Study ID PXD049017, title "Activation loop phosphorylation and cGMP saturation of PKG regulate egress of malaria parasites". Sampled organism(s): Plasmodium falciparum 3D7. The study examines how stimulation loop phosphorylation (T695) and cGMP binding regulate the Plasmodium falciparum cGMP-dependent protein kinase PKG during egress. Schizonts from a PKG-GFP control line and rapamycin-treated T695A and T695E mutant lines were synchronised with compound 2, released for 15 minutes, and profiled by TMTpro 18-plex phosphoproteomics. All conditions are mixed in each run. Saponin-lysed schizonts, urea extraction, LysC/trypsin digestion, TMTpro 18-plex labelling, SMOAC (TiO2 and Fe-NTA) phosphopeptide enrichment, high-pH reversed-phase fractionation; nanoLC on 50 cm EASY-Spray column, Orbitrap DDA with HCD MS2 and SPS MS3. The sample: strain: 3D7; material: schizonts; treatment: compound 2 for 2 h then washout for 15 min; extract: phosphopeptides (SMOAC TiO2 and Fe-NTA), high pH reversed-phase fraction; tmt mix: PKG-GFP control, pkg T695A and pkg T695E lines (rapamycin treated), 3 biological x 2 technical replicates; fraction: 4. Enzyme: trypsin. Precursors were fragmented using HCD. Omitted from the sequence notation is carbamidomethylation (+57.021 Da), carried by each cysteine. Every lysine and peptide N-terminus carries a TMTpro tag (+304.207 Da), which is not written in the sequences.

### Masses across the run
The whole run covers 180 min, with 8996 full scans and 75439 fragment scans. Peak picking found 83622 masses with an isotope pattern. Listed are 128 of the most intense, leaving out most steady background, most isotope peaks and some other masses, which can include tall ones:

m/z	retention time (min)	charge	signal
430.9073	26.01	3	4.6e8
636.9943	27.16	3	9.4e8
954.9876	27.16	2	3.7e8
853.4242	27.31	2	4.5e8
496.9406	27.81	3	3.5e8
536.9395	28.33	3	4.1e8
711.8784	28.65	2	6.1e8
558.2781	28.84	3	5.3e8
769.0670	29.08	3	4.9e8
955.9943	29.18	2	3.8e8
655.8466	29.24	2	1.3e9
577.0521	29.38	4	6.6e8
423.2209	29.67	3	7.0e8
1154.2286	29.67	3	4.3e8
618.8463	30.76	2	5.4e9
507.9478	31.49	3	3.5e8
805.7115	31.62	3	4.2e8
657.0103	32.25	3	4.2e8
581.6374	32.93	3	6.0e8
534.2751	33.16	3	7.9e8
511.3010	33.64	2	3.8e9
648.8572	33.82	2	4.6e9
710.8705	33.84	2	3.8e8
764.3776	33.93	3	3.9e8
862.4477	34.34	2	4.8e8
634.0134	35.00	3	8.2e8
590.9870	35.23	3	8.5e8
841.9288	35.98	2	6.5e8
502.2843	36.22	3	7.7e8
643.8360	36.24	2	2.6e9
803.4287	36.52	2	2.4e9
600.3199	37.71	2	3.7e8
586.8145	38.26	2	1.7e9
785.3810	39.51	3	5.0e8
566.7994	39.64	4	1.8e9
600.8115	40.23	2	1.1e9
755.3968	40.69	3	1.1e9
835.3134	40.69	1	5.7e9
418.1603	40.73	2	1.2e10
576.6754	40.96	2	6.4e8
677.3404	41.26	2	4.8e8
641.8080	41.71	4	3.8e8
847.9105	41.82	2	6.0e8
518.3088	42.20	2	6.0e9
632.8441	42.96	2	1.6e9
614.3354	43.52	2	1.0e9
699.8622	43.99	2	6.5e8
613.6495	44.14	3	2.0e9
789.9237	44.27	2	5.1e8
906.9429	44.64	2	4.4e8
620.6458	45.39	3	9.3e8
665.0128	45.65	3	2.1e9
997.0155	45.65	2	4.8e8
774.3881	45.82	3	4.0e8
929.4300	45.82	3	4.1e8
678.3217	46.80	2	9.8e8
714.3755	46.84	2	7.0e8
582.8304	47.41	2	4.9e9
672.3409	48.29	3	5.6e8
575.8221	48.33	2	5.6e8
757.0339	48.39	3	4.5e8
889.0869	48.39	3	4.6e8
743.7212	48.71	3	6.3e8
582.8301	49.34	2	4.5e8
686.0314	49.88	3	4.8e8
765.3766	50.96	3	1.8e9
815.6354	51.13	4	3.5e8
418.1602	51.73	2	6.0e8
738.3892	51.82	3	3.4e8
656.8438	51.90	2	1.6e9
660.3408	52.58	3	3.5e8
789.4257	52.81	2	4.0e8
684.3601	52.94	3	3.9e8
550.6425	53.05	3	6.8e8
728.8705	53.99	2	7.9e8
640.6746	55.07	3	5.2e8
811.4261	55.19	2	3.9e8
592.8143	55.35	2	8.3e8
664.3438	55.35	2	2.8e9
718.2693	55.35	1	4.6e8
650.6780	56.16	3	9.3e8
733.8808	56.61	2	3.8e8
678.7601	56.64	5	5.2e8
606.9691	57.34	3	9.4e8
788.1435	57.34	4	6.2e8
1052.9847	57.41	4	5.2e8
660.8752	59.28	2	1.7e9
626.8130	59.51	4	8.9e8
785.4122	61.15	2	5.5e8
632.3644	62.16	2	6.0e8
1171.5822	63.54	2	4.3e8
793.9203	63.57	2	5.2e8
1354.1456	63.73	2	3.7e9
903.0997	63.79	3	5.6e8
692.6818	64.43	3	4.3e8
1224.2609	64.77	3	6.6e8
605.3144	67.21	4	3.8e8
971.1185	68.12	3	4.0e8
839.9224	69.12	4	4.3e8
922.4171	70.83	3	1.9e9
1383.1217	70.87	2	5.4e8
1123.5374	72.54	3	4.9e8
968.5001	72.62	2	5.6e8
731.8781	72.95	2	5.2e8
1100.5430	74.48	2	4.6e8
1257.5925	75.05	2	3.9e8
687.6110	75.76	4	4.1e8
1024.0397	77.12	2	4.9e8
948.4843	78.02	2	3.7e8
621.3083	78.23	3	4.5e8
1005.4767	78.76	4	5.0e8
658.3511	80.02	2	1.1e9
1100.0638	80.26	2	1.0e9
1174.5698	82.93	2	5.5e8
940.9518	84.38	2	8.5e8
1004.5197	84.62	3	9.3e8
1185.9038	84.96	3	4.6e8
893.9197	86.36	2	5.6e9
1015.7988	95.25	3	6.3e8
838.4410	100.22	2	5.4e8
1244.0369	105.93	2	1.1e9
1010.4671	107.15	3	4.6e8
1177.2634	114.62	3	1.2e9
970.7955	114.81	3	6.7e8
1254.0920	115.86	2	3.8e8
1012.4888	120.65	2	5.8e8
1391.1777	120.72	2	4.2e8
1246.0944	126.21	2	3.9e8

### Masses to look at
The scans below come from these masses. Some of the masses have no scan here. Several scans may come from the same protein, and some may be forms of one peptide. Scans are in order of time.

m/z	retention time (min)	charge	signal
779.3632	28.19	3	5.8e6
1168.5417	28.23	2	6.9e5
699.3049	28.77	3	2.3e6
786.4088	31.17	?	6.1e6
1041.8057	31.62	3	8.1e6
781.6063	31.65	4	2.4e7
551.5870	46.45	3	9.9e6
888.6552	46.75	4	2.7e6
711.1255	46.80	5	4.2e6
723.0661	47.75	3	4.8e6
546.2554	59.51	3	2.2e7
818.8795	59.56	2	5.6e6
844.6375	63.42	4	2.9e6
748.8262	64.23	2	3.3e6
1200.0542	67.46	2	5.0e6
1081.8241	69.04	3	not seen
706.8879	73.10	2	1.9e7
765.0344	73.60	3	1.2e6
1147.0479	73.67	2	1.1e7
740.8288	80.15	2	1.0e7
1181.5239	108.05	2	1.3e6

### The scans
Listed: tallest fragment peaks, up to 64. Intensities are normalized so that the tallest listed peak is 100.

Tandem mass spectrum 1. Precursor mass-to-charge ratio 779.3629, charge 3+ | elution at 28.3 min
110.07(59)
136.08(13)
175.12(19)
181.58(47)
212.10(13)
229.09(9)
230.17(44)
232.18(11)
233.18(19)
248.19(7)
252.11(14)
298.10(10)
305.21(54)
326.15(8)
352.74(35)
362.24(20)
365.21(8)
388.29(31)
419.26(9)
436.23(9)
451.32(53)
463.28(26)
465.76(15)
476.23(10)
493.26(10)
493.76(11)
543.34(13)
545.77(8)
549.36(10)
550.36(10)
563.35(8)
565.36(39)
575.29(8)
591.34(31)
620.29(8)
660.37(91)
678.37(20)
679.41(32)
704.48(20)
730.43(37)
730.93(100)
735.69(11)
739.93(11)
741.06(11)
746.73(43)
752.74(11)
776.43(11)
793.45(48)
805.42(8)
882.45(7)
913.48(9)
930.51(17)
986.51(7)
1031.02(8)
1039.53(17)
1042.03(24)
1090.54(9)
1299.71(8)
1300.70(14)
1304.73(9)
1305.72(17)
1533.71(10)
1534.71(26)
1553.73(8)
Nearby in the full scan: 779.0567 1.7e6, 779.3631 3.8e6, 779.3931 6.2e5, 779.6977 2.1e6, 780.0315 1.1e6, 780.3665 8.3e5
Matched peaks:
451.32	y1 +K
565.36	y2 +N
679.41	y3 +N
793.45	y4 +N
930.51	y5 +H
465.76	y5²⁺
1090.54	y6 +C
545.77	y6²⁺
362.24	b1 +G
463.28	b2 +T
591.34	b3 +Q
776.43	y4-NH3
913.48	y5-NH3
660.37	b4-H3PO4
563.35	a3
326.15	int(PNN)
110.07	H immonium
136.08	Y immonium
305.21	whole tag
Ranking:
1. GTQS(ph)PNNYCHNNNK [98%]
Source protein: Translation initiation factor eIF2B subunit beta (PF3D7_1250600, Q8I4S8)

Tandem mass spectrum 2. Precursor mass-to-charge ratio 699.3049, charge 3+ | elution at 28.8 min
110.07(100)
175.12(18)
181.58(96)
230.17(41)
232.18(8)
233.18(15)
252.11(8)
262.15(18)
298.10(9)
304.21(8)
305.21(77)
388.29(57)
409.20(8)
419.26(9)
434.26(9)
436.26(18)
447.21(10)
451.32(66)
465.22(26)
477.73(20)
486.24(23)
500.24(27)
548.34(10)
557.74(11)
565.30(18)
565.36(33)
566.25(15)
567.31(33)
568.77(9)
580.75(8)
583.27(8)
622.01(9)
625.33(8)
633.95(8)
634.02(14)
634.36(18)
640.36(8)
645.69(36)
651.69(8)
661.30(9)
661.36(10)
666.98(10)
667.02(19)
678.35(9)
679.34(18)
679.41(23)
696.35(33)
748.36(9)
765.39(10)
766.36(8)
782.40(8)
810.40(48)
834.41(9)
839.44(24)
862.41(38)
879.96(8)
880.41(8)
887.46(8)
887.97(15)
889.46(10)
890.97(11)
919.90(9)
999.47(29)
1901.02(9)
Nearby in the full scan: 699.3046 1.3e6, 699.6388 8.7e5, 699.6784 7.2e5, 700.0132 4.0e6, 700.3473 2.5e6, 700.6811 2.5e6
Matched peaks:
451.32	y1 +K
565.36	y2 +N
679.41	y3 +N
839.44	y4 +C
999.47	y5 +C
500.24	y5²⁺
568.77	y6²⁺ +H
436.26	b1 +M
565.30	b2 +E
679.34	b3 +N
548.34	y2-NH3
748.36	b4-H3PO4
862.41	b5-H3PO4
110.07	H immonium
305.21	whole tag
Ranking:
1. MENS(ph)NHCCNNK [99%]
Source protein: Methyltransferase, putative (PF3D7_1411700, Q8ILX8)

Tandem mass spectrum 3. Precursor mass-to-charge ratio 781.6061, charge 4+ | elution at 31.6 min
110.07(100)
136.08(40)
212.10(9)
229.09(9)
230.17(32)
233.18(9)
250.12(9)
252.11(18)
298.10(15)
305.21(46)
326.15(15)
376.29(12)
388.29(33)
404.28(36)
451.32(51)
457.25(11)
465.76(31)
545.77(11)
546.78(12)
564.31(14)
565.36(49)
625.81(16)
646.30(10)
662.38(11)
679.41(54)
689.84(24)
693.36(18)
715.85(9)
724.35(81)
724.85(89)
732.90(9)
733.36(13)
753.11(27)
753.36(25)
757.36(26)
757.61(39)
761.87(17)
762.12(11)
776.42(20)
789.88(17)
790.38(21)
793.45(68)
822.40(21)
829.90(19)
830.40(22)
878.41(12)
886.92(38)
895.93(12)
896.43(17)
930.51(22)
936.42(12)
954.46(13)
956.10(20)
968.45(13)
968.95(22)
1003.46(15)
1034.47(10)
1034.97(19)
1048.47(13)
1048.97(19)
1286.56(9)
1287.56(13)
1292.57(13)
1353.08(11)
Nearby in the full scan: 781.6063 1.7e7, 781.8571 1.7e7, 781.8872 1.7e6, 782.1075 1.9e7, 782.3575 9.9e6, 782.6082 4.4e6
Relative to scan 1, the neutral mass is about 787.33 Da heavier. Shared peaks include scan 1's y1, y2, y3, y4, y5, y5²⁺ and y6²⁺.
Matched peaks:
451.32	y1 +K
565.36	y2 +N
679.41	y3 +N
793.45	y4 +N
930.51	y5 +H
465.76	y5²⁺
545.77	y6²⁺ +C
789.88	y10²⁺
404.28	b1 +V
564.31	b2 +C
693.36	b3 +E
822.40	b4 +E
546.78	b6²⁺ +NR
625.81	b8²⁺ +GT
689.84	b9²⁺ +Q
662.38	y3-NH3
776.42	y4-NH3
457.25	y5-NH3²⁺
724.35	b10-H3PO4²⁺
829.90	b12-H3PO4²⁺
886.92	b13-H3PO4²⁺
968.45	b14-H3PO4²⁺
1048.47	b15-H3PO4²⁺
376.29	a1
212.10	int(PN)
229.09	int(NN)
252.11	int(HN)
298.10	int(CH)
326.15	int(PNN)
110.07	H immonium
136.08	Y immonium
305.21	whole tag
724.85	b10-H3PO4²⁺ 13C
790.38	y10²⁺ 13C
830.40	b12-H3PO4²⁺ 13C
968.95	b14-H3PO4²⁺ 13C
1048.97	b15-H3PO4²⁺ 13C
Ranking:
1. VCEENRGTQS(ph)PNNYCHNNNK [99%]
Source protein: Translation initiation factor eIF2B subunit beta (PF3D7_1250600, Q8I4S8)

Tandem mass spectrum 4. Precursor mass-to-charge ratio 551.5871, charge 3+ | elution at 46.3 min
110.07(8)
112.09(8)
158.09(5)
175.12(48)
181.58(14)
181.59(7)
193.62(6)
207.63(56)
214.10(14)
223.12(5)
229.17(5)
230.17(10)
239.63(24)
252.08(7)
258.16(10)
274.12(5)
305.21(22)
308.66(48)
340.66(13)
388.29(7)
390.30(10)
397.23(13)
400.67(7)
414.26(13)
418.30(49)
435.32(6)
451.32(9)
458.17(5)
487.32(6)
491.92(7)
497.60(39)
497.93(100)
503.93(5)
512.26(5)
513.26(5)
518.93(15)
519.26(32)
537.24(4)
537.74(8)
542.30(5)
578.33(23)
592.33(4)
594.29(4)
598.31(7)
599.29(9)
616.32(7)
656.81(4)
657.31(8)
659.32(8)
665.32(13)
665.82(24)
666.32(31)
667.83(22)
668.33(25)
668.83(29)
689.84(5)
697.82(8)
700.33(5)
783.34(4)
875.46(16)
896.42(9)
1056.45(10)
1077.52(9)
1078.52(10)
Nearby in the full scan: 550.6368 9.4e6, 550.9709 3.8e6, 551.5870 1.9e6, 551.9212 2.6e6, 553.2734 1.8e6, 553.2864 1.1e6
Matched peaks:
175.12	y1 +R
239.63	y3²⁺ +M(ox)R
340.66	y5²⁺ +SD
418.30	b1 +L
578.33	b2 +C
158.09	y1-NH3
414.26	y3-CH4SO
207.63	y3-CH4SO²⁺
616.32	y5-CH4SO
308.66	y5-CH4SO²⁺
875.46	b5-H3PO4
1077.52	b7-H3PO4
390.30	a1
518.93	precursor-H3PO4³⁺
112.09	R-NH3 immonium
305.21	whole tag
1078.52	b7-H3PO4 13C
Ranking:
1. LCLS(ph)DSDM(ox)RR [95%]
Source protein: Uncharacterized protein (PF3D7_1307500, Q8IEP0)

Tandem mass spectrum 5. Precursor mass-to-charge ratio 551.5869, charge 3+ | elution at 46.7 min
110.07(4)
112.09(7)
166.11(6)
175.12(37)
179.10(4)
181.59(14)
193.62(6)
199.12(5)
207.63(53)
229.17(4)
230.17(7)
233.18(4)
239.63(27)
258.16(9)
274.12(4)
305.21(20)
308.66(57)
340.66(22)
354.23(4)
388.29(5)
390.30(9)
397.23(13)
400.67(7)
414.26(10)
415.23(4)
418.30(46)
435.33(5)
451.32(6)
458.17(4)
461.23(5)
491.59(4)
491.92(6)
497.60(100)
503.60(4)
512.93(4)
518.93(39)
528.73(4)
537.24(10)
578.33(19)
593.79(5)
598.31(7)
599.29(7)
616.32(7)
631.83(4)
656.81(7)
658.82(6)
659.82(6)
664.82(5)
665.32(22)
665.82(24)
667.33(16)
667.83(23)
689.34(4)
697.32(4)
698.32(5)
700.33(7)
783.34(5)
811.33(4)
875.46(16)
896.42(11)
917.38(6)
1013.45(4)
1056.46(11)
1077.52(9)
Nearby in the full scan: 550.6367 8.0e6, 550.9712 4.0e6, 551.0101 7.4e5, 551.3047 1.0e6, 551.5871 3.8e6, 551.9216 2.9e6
Same precursor as scan 4 and at about the same time. Shared peaks include that scan's b1, b2, y1, y3²⁺ and y5²⁺.
Matched peaks:
175.12	y1 +R
166.11	y2²⁺ +R
239.63	y3²⁺ +M(ox)
340.66	y5²⁺ +SD
418.30	b1 +L
578.33	b2 +C
414.26	y3-CH4SO
461.23	y3-NH3
207.63	y3-CH4SO²⁺
616.32	y5-CH4SO
308.66	y5-CH4SO²⁺
875.46	b5-H3PO4
1077.52	b7-H3PO4
390.30	a1
518.93	precursor-H3PO4³⁺
112.09	R-NH3 immonium
305.21	whole tag
Ranking:
1. LCLS(ph)DSDM(ox)RR [95%]
Source protein: Uncharacterized protein (PF3D7_1307500, Q8IEP0)

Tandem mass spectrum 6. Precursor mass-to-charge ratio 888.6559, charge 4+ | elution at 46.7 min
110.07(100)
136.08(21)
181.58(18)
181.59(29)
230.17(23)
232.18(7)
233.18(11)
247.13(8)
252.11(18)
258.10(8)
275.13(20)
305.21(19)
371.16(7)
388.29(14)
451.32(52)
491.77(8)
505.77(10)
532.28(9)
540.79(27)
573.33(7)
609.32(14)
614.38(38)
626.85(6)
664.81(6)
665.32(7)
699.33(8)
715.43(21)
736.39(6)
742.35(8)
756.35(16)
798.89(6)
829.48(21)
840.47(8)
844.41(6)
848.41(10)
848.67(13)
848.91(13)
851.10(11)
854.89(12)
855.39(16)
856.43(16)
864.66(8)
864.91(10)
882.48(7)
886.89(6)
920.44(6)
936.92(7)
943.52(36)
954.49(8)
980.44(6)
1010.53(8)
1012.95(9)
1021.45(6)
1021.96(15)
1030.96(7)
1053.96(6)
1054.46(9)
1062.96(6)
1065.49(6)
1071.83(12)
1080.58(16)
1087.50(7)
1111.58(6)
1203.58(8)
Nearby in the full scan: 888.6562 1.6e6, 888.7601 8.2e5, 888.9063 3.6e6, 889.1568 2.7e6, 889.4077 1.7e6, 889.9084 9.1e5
Matched peaks:
451.32	y1 +K
614.38	y2 +Y
715.43	y3 +T
829.48	y4 +N
943.52	y5 +N
1080.58	y6 +H
540.79	y6²⁺
609.32	y7²⁺ +H
1010.53	b5
505.77	b5²⁺
1111.58	b6 +T
664.81	b8²⁺ +CG
532.28	y6-NH3²⁺
573.33	b2-NH3
736.39	b3-NH3
699.33	b9-H3PO4²⁺
756.35	b10-H3PO4²⁺
886.89	b12-H3PO4²⁺
247.13	int(HH-CO)
252.11	int(HN)
275.13	int(HH)
110.07	H immonium
136.08	Y immonium
305.21	whole tag
665.32	b8²⁺ 13C
Ranking:
1. REYQETCGS(ph)NM(ox)NYSTIHHNNTYK [98%]
Source protein: Dynamin homologue (dyn, Q6KF55)

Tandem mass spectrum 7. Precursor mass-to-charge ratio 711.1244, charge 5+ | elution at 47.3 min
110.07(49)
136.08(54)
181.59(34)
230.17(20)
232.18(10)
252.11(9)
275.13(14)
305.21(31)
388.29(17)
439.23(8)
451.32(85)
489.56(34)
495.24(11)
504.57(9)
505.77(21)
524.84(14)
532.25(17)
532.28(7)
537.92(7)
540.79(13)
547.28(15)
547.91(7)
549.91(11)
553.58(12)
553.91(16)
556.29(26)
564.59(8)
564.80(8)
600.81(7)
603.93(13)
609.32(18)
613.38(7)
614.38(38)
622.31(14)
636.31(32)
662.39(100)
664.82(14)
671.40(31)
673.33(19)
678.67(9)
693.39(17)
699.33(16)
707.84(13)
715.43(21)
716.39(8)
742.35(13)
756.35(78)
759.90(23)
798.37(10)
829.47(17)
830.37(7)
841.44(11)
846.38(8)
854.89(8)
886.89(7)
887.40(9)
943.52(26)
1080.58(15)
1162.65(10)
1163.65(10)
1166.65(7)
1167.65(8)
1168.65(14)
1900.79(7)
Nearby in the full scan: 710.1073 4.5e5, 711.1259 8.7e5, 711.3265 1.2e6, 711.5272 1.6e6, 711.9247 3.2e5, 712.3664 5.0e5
Same neutral mass as scan 6, at another charge. Shared peaks include scan 6's y1, y2, y3, y4, y5, y6, y6²⁺ and y7²⁺.
Matched peaks:
451.32	y1 +K
614.38	y2 +Y
715.43	y3 +T
829.47	y4 +N
943.52	y5 +N
1080.58	y6 +H
540.79	y6²⁺
609.32	y7²⁺ +H
716.39	y9²⁺ +TI
759.90	y10²⁺ +S
841.44	y11²⁺ +Y
505.77	b5²⁺
556.29	b6²⁺ +T
636.31	b7²⁺ +C
664.82	b8²⁺ +G
532.28	y6-NH3²⁺
600.81	y7-NH3²⁺
547.28	b6-H2O²⁺
699.33	b9-H3PO4²⁺
756.35	b10-H3PO4²⁺
886.89	b12-H3PO4²⁺
252.11	int(HN)
275.13	int(HH)
439.23	int(STIH)
110.07	H immonium
136.08	Y immonium
305.21	whole tag
887.40	b12-H3PO4²⁺ 13C
Ranking:
1. REYQETCGS(ph)NM(ox)NYSTIHHNNTYK [99%]
Source protein: Dynamin homologue (dyn, Q6KF55)

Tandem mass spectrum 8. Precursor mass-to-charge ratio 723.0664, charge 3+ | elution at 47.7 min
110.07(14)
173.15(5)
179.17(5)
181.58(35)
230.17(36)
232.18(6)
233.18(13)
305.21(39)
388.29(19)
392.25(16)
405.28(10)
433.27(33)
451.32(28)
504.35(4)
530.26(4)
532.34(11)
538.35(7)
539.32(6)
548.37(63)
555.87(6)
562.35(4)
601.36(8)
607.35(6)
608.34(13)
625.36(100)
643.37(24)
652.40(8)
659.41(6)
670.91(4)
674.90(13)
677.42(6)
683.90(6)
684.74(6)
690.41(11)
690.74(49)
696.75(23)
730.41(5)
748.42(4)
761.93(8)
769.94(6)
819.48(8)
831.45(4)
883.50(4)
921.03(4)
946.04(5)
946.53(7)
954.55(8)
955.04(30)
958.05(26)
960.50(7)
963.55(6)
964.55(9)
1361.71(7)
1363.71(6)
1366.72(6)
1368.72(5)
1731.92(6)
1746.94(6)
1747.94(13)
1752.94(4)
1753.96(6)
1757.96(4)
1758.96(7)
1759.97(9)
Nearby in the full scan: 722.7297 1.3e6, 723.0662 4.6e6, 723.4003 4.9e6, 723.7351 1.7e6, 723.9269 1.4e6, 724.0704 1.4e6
Matched peaks:
451.32	y1 +K
548.37	y2 +P
677.42	y3 +E
433.27	b1 +Q
532.34	b2 +V
659.41	y3-H2O
601.36	b3-H3PO4
730.41	b4-H3PO4
831.45	b5-H3PO4
960.50	b6-H3PO4
405.28	a1
504.35	a2
690.41	precursor-H3PO4³⁺
305.21	whole tag
Ranking:
1. QVS(ph)ETEKEPK [85%]
2. QVSET(ph)EKEPK [10%]
Source protein: non-specific serine/threonine protein kinase (PF3D7_1247500, Q8I4V7)

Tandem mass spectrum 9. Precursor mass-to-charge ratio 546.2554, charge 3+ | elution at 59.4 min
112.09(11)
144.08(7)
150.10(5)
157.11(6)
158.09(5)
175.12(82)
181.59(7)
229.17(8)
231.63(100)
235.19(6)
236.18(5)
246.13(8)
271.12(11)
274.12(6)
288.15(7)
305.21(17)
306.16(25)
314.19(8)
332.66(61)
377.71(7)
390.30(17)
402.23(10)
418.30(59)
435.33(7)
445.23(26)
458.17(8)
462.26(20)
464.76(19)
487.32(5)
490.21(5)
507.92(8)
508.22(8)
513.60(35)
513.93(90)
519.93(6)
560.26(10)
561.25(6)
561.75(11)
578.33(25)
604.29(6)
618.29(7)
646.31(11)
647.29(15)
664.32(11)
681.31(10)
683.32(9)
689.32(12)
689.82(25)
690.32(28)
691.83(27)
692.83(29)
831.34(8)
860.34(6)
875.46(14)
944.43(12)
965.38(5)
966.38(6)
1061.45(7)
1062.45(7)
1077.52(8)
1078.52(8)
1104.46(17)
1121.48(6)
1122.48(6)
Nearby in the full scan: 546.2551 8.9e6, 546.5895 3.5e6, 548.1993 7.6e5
Compared with scan 5, the neutral mass is about 15.99 Da lighter. Recurring here: that scan's b1, b2 and y1. Shifted by that mass, divided by the ion's charge: scan 5's y3²⁺ to 231.63, y5²⁺ to 332.66.
Matched peaks:
175.12	y1 +R
462.26	y3 +MR
231.63	y3²⁺
664.32	y5 +SD
332.66	y5²⁺
418.30	b1 +L
578.33	b2 +C
157.11	y1-H2O
158.09	y1-NH3
314.19	y2-NH3
445.23	y3-NH3
560.26	y4-NH3
646.31	y5-H2O
647.29	y5-NH3
1121.48	y9-H3PO4
561.25	y9-H3PO4²⁺
875.46	b5-H3PO4
1077.52	b7-H3PO4
390.30	a1
513.60	precursor-H3PO4³⁺
246.13	int(CL-CO)
274.12	int(CL)
288.15	int(MR)
490.21	int(SDMR)
112.09	R-NH3 immonium
305.21	whole tag
1078.52	b7-H3PO4 13C
1122.48	y9-H3PO4 13C
Ranking:
1. LCLS(ph)DSDMRR [99%]
Source protein: Uncharacterized protein (PF3D7_1307500, Q8IEP0)

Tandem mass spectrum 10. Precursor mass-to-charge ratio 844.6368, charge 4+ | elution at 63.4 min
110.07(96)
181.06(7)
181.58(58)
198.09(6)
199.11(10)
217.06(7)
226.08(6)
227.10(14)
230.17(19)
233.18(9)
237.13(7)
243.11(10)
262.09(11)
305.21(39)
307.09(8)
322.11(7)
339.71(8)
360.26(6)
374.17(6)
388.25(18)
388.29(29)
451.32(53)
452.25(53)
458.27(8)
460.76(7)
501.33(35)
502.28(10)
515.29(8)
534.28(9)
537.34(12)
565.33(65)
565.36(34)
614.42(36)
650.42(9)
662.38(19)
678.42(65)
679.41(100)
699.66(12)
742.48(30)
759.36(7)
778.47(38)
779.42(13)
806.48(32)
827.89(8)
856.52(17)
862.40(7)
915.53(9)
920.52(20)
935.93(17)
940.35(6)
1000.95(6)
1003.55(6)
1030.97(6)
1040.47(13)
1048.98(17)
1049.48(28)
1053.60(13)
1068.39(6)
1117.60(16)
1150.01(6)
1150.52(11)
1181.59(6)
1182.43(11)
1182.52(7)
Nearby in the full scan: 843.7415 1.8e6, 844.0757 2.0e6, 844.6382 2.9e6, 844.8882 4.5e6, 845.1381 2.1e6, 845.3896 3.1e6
Matched peaks:
451.32	y1 +K
565.36	y2 +N
679.41	y3 +N
778.47	y4 +V
915.53	y5 +H
458.27	y5²⁺
515.29	y6²⁺ +N
759.36	y10²⁺
827.89	y11²⁺ +H
452.25	b1 +M(ox)
565.33	b2 +L
678.42	b3 +L
806.48	b4 +Q
920.52	b5 +N
1181.59	b7 +M(ox)N
662.38	y3-NH3
862.40	y12-H3PO4²⁺
935.93	y13-H3PO4²⁺
1048.98	y15-H3PO4²⁺
501.33	b2-CH4SO
614.42	b3-CH4SO
742.48	b4-CH4SO
856.52	b5-CH4SO
1003.55	b6-CH4SO
1117.60	b7-CH4SO
537.34	a2
650.42	a3
199.11	int(PE-CO)
227.10	int(PE)
237.13	int(HV)
243.11	int(QN)
262.09	int(NM(ox))
374.17	int(PEF)
110.07	H immonium
305.21	whole tag
1049.48	y15-H3PO4²⁺ 13C
Ranking:
1. M(ox)LLQNM(ox)NPEFS(ph)HDEDENHVNNK [99%]
Source protein: Plasmodium RESA N-terminal domain-containing protein (PF3D7_0935500, C0H591)

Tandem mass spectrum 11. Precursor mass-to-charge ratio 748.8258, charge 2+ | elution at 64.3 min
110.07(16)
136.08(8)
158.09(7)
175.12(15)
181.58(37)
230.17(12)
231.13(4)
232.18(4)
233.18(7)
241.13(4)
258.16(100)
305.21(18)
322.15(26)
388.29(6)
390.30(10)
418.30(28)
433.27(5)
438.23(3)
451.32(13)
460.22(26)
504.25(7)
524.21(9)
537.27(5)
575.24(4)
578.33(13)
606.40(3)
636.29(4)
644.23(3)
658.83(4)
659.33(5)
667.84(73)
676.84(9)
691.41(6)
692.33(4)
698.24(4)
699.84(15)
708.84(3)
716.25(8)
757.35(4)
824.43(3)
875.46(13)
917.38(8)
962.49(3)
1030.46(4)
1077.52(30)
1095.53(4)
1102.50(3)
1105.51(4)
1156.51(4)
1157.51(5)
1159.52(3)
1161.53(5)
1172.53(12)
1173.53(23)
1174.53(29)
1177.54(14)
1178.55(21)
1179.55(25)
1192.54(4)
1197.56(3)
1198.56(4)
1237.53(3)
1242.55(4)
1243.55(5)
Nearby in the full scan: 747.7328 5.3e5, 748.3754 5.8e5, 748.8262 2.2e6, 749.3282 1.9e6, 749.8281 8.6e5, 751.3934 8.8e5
Compared with scan 5, this peptide measures about 156.10 Da lighter. The peaks in common include that scan's b1, b2 and y1.
Matched peaks:
175.12	y1 +R
322.15	y2 +M(ox)
524.21	y4 +SD
418.30	b1 +L
578.33	b2 +C
691.41	b3 +L
158.09	y1-NH3
258.16	y2-CH4SO
460.22	y4-CH4SO
575.24	y5-CH4SO
875.46	b5-H3PO4
962.49	b6-H3PO4
1077.52	b7-H3PO4
390.30	a1
699.84	precursor-H3PO4²⁺
305.21	whole tag
Ranking:
1. LCLS(ph)DSDM(ox)R [99%]
Source protein: Uncharacterized protein (PF3D7_1307500, Q8IEP0)

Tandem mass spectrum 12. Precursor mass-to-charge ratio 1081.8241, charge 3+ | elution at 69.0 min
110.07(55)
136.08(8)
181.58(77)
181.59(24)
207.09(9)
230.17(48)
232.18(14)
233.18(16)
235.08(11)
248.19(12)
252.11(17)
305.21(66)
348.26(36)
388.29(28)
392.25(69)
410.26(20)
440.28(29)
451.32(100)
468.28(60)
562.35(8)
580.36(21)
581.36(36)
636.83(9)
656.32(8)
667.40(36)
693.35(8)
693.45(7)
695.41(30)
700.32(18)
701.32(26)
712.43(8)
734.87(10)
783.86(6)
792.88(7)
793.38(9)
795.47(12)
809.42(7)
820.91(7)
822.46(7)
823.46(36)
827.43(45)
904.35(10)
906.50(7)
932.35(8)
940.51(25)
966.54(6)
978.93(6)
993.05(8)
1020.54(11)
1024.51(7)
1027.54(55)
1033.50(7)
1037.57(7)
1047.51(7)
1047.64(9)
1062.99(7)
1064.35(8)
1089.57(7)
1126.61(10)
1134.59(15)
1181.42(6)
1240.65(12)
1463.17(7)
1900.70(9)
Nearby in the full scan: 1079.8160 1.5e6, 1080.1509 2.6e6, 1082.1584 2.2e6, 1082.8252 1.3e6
Matched peaks:
451.32	y1 +K
580.36	y2 +E
667.40	y3 +S
827.43	y4 +C
940.51	y5 +L
1027.54	y6 +S
1126.61	y7 +V
1240.65	y8 +N
468.28	b1 +Y
581.36	b2 +L
695.41	b3 +N
823.46	b4 +Q
562.35	y2-H2O
809.42	y4-H2O
906.50	b5-CH4SO
1020.54	b6-CH4SO
1134.59	b7-CH4SO
440.28	a1
795.47	a4
252.11	int(NH)
110.07	H immonium
136.08	Y immonium
305.21	whole tag
Ranking:
1. YLNQM(ox)NNHNT(ph)DEENVSLCSEK [99%]
Source protein: Uncharacterized protein (PF3D7_0928200, Q8I2M7)

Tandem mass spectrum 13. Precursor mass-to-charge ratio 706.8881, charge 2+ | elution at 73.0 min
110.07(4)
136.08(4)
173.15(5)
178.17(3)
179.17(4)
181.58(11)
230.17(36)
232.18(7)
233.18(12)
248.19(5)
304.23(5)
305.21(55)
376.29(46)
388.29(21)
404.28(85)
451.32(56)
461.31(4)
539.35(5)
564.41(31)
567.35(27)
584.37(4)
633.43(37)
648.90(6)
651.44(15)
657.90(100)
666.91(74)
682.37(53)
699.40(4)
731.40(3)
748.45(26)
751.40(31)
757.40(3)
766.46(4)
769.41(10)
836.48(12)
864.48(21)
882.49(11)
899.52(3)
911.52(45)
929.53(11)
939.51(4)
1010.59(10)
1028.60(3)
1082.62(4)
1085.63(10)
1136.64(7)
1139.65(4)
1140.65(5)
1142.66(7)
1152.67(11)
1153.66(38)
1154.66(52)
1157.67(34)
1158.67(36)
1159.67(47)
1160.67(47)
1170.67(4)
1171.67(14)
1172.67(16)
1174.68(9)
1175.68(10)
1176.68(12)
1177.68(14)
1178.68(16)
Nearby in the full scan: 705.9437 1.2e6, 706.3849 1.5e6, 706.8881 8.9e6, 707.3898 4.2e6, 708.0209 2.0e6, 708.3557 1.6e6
Matched peaks: no assignments
Ranking: no peptide assigned

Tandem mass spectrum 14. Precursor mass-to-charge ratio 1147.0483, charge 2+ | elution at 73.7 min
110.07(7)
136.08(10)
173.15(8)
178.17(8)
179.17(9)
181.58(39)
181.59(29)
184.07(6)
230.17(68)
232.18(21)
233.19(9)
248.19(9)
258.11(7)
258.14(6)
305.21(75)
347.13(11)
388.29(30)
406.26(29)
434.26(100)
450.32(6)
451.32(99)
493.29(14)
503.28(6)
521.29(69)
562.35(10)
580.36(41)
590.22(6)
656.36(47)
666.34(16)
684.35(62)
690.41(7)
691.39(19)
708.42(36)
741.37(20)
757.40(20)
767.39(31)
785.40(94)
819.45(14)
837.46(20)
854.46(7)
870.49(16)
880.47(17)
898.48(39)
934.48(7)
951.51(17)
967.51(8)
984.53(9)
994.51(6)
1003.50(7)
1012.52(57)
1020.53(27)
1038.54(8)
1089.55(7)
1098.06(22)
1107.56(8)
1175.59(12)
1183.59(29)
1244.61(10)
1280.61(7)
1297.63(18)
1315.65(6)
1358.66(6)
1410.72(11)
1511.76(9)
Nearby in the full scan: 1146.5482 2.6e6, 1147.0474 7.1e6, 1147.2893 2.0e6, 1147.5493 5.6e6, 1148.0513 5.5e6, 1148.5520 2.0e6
Matched peaks:
451.32	y1 +K
580.36	y2 +E
708.42	y3 +Q
837.46	y4 +E
951.51	y5 +N
434.26	b1 +E
521.29	b2 +S
684.35	b3 +Y
785.40	b4 +T
898.48	b5 +L
1012.52	b6 +N
1175.59	b7 +Y
562.35	y2-H2O
690.41	y3-H2O
691.39	y3-NH3
819.45	y4-H2O
934.48	y5-NH3
1020.53	y6-H3PO4
1183.59	y7-H3PO4
1297.63	y8-H3PO4
1410.72	y9-H3PO4
1511.76	y10-H3PO4
503.28	b2-H2O
666.34	b3-H2O
767.39	b4-H2O
880.47	b5-H2O
994.51	b6-H2O
1244.61	b8-H3PO4
1358.66	b9-H3PO4
406.26	a1
493.29	a2
656.36	a3
757.40	a4
870.49	a5
984.53	a6
1098.06	precursor-H3PO4²⁺
258.11	int(EQ)
136.08	Y immonium
305.21	whole tag
Ranking:
1. ESYTLNYS(ph)NEQEK [99%]
Source protein: Uncharacterized protein (PF3D7_0928200, Q8I2M7)

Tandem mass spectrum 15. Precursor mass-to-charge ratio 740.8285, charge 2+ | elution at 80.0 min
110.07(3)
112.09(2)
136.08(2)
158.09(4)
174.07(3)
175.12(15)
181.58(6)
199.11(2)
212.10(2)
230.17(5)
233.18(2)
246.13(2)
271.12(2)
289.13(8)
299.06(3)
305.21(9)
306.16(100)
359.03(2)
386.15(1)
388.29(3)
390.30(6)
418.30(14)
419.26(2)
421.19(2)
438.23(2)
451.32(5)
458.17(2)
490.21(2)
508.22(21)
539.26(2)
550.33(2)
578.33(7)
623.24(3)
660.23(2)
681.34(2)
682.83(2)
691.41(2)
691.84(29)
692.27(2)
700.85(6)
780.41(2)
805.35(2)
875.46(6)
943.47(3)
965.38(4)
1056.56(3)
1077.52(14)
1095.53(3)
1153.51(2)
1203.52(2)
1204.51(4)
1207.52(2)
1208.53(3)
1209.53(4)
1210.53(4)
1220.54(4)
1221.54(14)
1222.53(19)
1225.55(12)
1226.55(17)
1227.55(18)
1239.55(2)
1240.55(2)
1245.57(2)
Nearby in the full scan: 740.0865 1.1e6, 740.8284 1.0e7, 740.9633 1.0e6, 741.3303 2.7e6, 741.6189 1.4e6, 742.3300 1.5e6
Relative to scan 11, the neutral mass is about 15.99 Da lighter. The peaks in common include scan 11's b1, b2, b3 and y1. Moved by the same mass: scan 11's y2 to 306.16, y4 to 508.22.
Matched peaks:
175.12	y1 +R
306.16	y2 +M
421.19	y3 +D
508.22	y4 +S
623.24	y5 +D
418.30	b1 +L
578.33	b2 +C
691.41	b3 +L
158.09	y1-NH3
289.13	y2-NH3
490.21	y4-H2O
692.27	y6-H3PO4
805.35	y7-H3PO4
965.38	y8-H3PO4
875.46	b5-H3PO4
1077.52	b7-H3PO4
390.30	a1
550.33	a2
691.84	precursor-H3PO4²⁺
112.09	R-NH3 immonium
305.21	whole tag
Ranking:
1. LCLS(ph)DSDMR [99%]
Source protein: Uncharacterized protein (PF3D7_1307500, Q8IEP0)

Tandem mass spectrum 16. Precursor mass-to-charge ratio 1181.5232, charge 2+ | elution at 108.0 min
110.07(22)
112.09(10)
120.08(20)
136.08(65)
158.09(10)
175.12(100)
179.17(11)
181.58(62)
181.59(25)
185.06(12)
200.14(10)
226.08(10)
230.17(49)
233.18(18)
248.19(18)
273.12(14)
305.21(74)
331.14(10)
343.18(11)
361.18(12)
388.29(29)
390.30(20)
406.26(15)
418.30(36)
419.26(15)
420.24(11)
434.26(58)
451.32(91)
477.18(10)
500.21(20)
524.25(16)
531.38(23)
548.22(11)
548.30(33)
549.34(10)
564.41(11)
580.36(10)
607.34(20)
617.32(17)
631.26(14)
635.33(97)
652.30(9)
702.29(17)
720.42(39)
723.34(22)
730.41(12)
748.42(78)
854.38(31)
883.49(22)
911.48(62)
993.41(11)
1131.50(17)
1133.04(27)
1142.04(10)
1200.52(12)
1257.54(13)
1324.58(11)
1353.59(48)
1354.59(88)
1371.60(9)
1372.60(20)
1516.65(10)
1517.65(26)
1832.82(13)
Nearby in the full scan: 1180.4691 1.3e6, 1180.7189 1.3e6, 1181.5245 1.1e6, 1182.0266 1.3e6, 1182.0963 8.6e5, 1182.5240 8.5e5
Matched peaks:
175.12	y1 +R
361.18	y3 +AD
524.25	y4 +Y
652.30	y5 +Q
723.34	y6 +A
854.38	y7 +M
434.26	b1 +E
548.30	b2 +N
635.33	b3 +S
748.42	b4 +L
911.48	b5 +Y
158.09	y1-NH3
273.12	y2-NH3
343.18	y3-H2O
1353.59	y12-H3PO4
1516.65	y13-H3PO4
617.32	b3-H2O
730.41	b4-H2O
406.26	a1
607.34	a3
720.42	a4
883.49	a5
331.14	int(MAQ)
112.09	R-NH3 immonium
120.08	F immonium
136.08	Y immonium
305.21	whole tag
Ranking:
1. ENSLYPGS(ph)FEMAQYADR [99%]
Source protein: Gametocytogenesis-implicated protein (PF3D7_0935600, Q8I2G4)

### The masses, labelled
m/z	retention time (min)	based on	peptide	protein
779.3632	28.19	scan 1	GTQS(ph)PNNYCHNNNK	Translation initiation factor eIF2B subunit beta (Q8I4S8)
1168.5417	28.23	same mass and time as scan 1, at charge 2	GTQS(ph)PNNYCHNNNK	Translation initiation factor eIF2B subunit beta (Q8I4S8)
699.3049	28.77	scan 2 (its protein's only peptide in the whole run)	MENS(ph)NHCCNNK	Methyltransferase, putative (Q8ILX8) (rests on one peptide)
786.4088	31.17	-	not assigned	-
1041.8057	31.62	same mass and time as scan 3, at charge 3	VCEENRGTQS(ph)PNNYCHNNNK	Translation initiation factor eIF2B subunit beta (Q8I4S8)
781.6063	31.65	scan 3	VCEENRGTQS(ph)PNNYCHNNNK	Translation initiation factor eIF2B subunit beta (Q8I4S8)
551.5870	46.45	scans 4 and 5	LCLS(ph)DSDM(ox)RR	Uncharacterized protein (Q8IEP0)
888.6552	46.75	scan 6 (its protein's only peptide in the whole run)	REYQETCGS(ph)NM(ox)NYSTIHHNNTYK	dyn (rests on one peptide)
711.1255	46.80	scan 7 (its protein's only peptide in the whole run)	REYQETCGS(ph)NM(ox)NYSTIHHNNTYK	dyn (rests on one peptide)
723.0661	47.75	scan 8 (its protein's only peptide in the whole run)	QVS(ph)ETEKEPK (site uncertain)	non-specific serine/threonine protein kinase (Q8I4V7) (rests on one peptide)
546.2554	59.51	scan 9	LCLS(ph)DSDMRR	Uncharacterized protein (Q8IEP0)
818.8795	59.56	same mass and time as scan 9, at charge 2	LCLS(ph)DSDMRR	Uncharacterized protein (Q8IEP0)
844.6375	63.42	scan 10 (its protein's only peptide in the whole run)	M(ox)LLQNM(ox)NPEFS(ph)HDEDENHVNNK	Plasmodium RESA N-terminal domain-containing protein (C0H591) (rests on one peptide)
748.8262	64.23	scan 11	LCLS(ph)DSDM(ox)R	Uncharacterized protein (Q8IEP0)
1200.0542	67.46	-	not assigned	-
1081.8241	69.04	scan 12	YLNQM(ox)NNHNT(ph)DEENVSLCSEK	Uncharacterized protein (Q8I2M7)
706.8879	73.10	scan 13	not assigned	-
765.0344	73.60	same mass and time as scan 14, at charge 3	ESYTLNYS(ph)NEQEK	Uncharacterized protein (Q8I2M7)
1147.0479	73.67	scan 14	ESYTLNYS(ph)NEQEK	Uncharacterized protein (Q8I2M7)
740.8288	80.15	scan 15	LCLS(ph)DSDMR	Uncharacterized protein (Q8IEP0)
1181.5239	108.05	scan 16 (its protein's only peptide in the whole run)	ENSLYPGS(ph)FEMAQYADR	Gametocytogenesis-implicated protein (Q8I2G4) (rests on one peptide)

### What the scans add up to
- Scans 1 and 3: 2 peptides of Translation initiation factor eIF2B subunit beta (PF3D7_1250600, Q8I4S8). These scans cover residues 361-380 of its 679 residues.
- Scans 4, 5, 9, 11 and 15: 2 peptides of Uncharacterized protein (PF3D7_1307500, Q8IEP0). These scans cover residues 53-62 of its 88 residues.
- Scans 12 and 14: 2 peptides of Uncharacterized protein (PF3D7_0928200, Q8I2M7). These scans cover residues 135-155 and 183-195 of its 684 residues.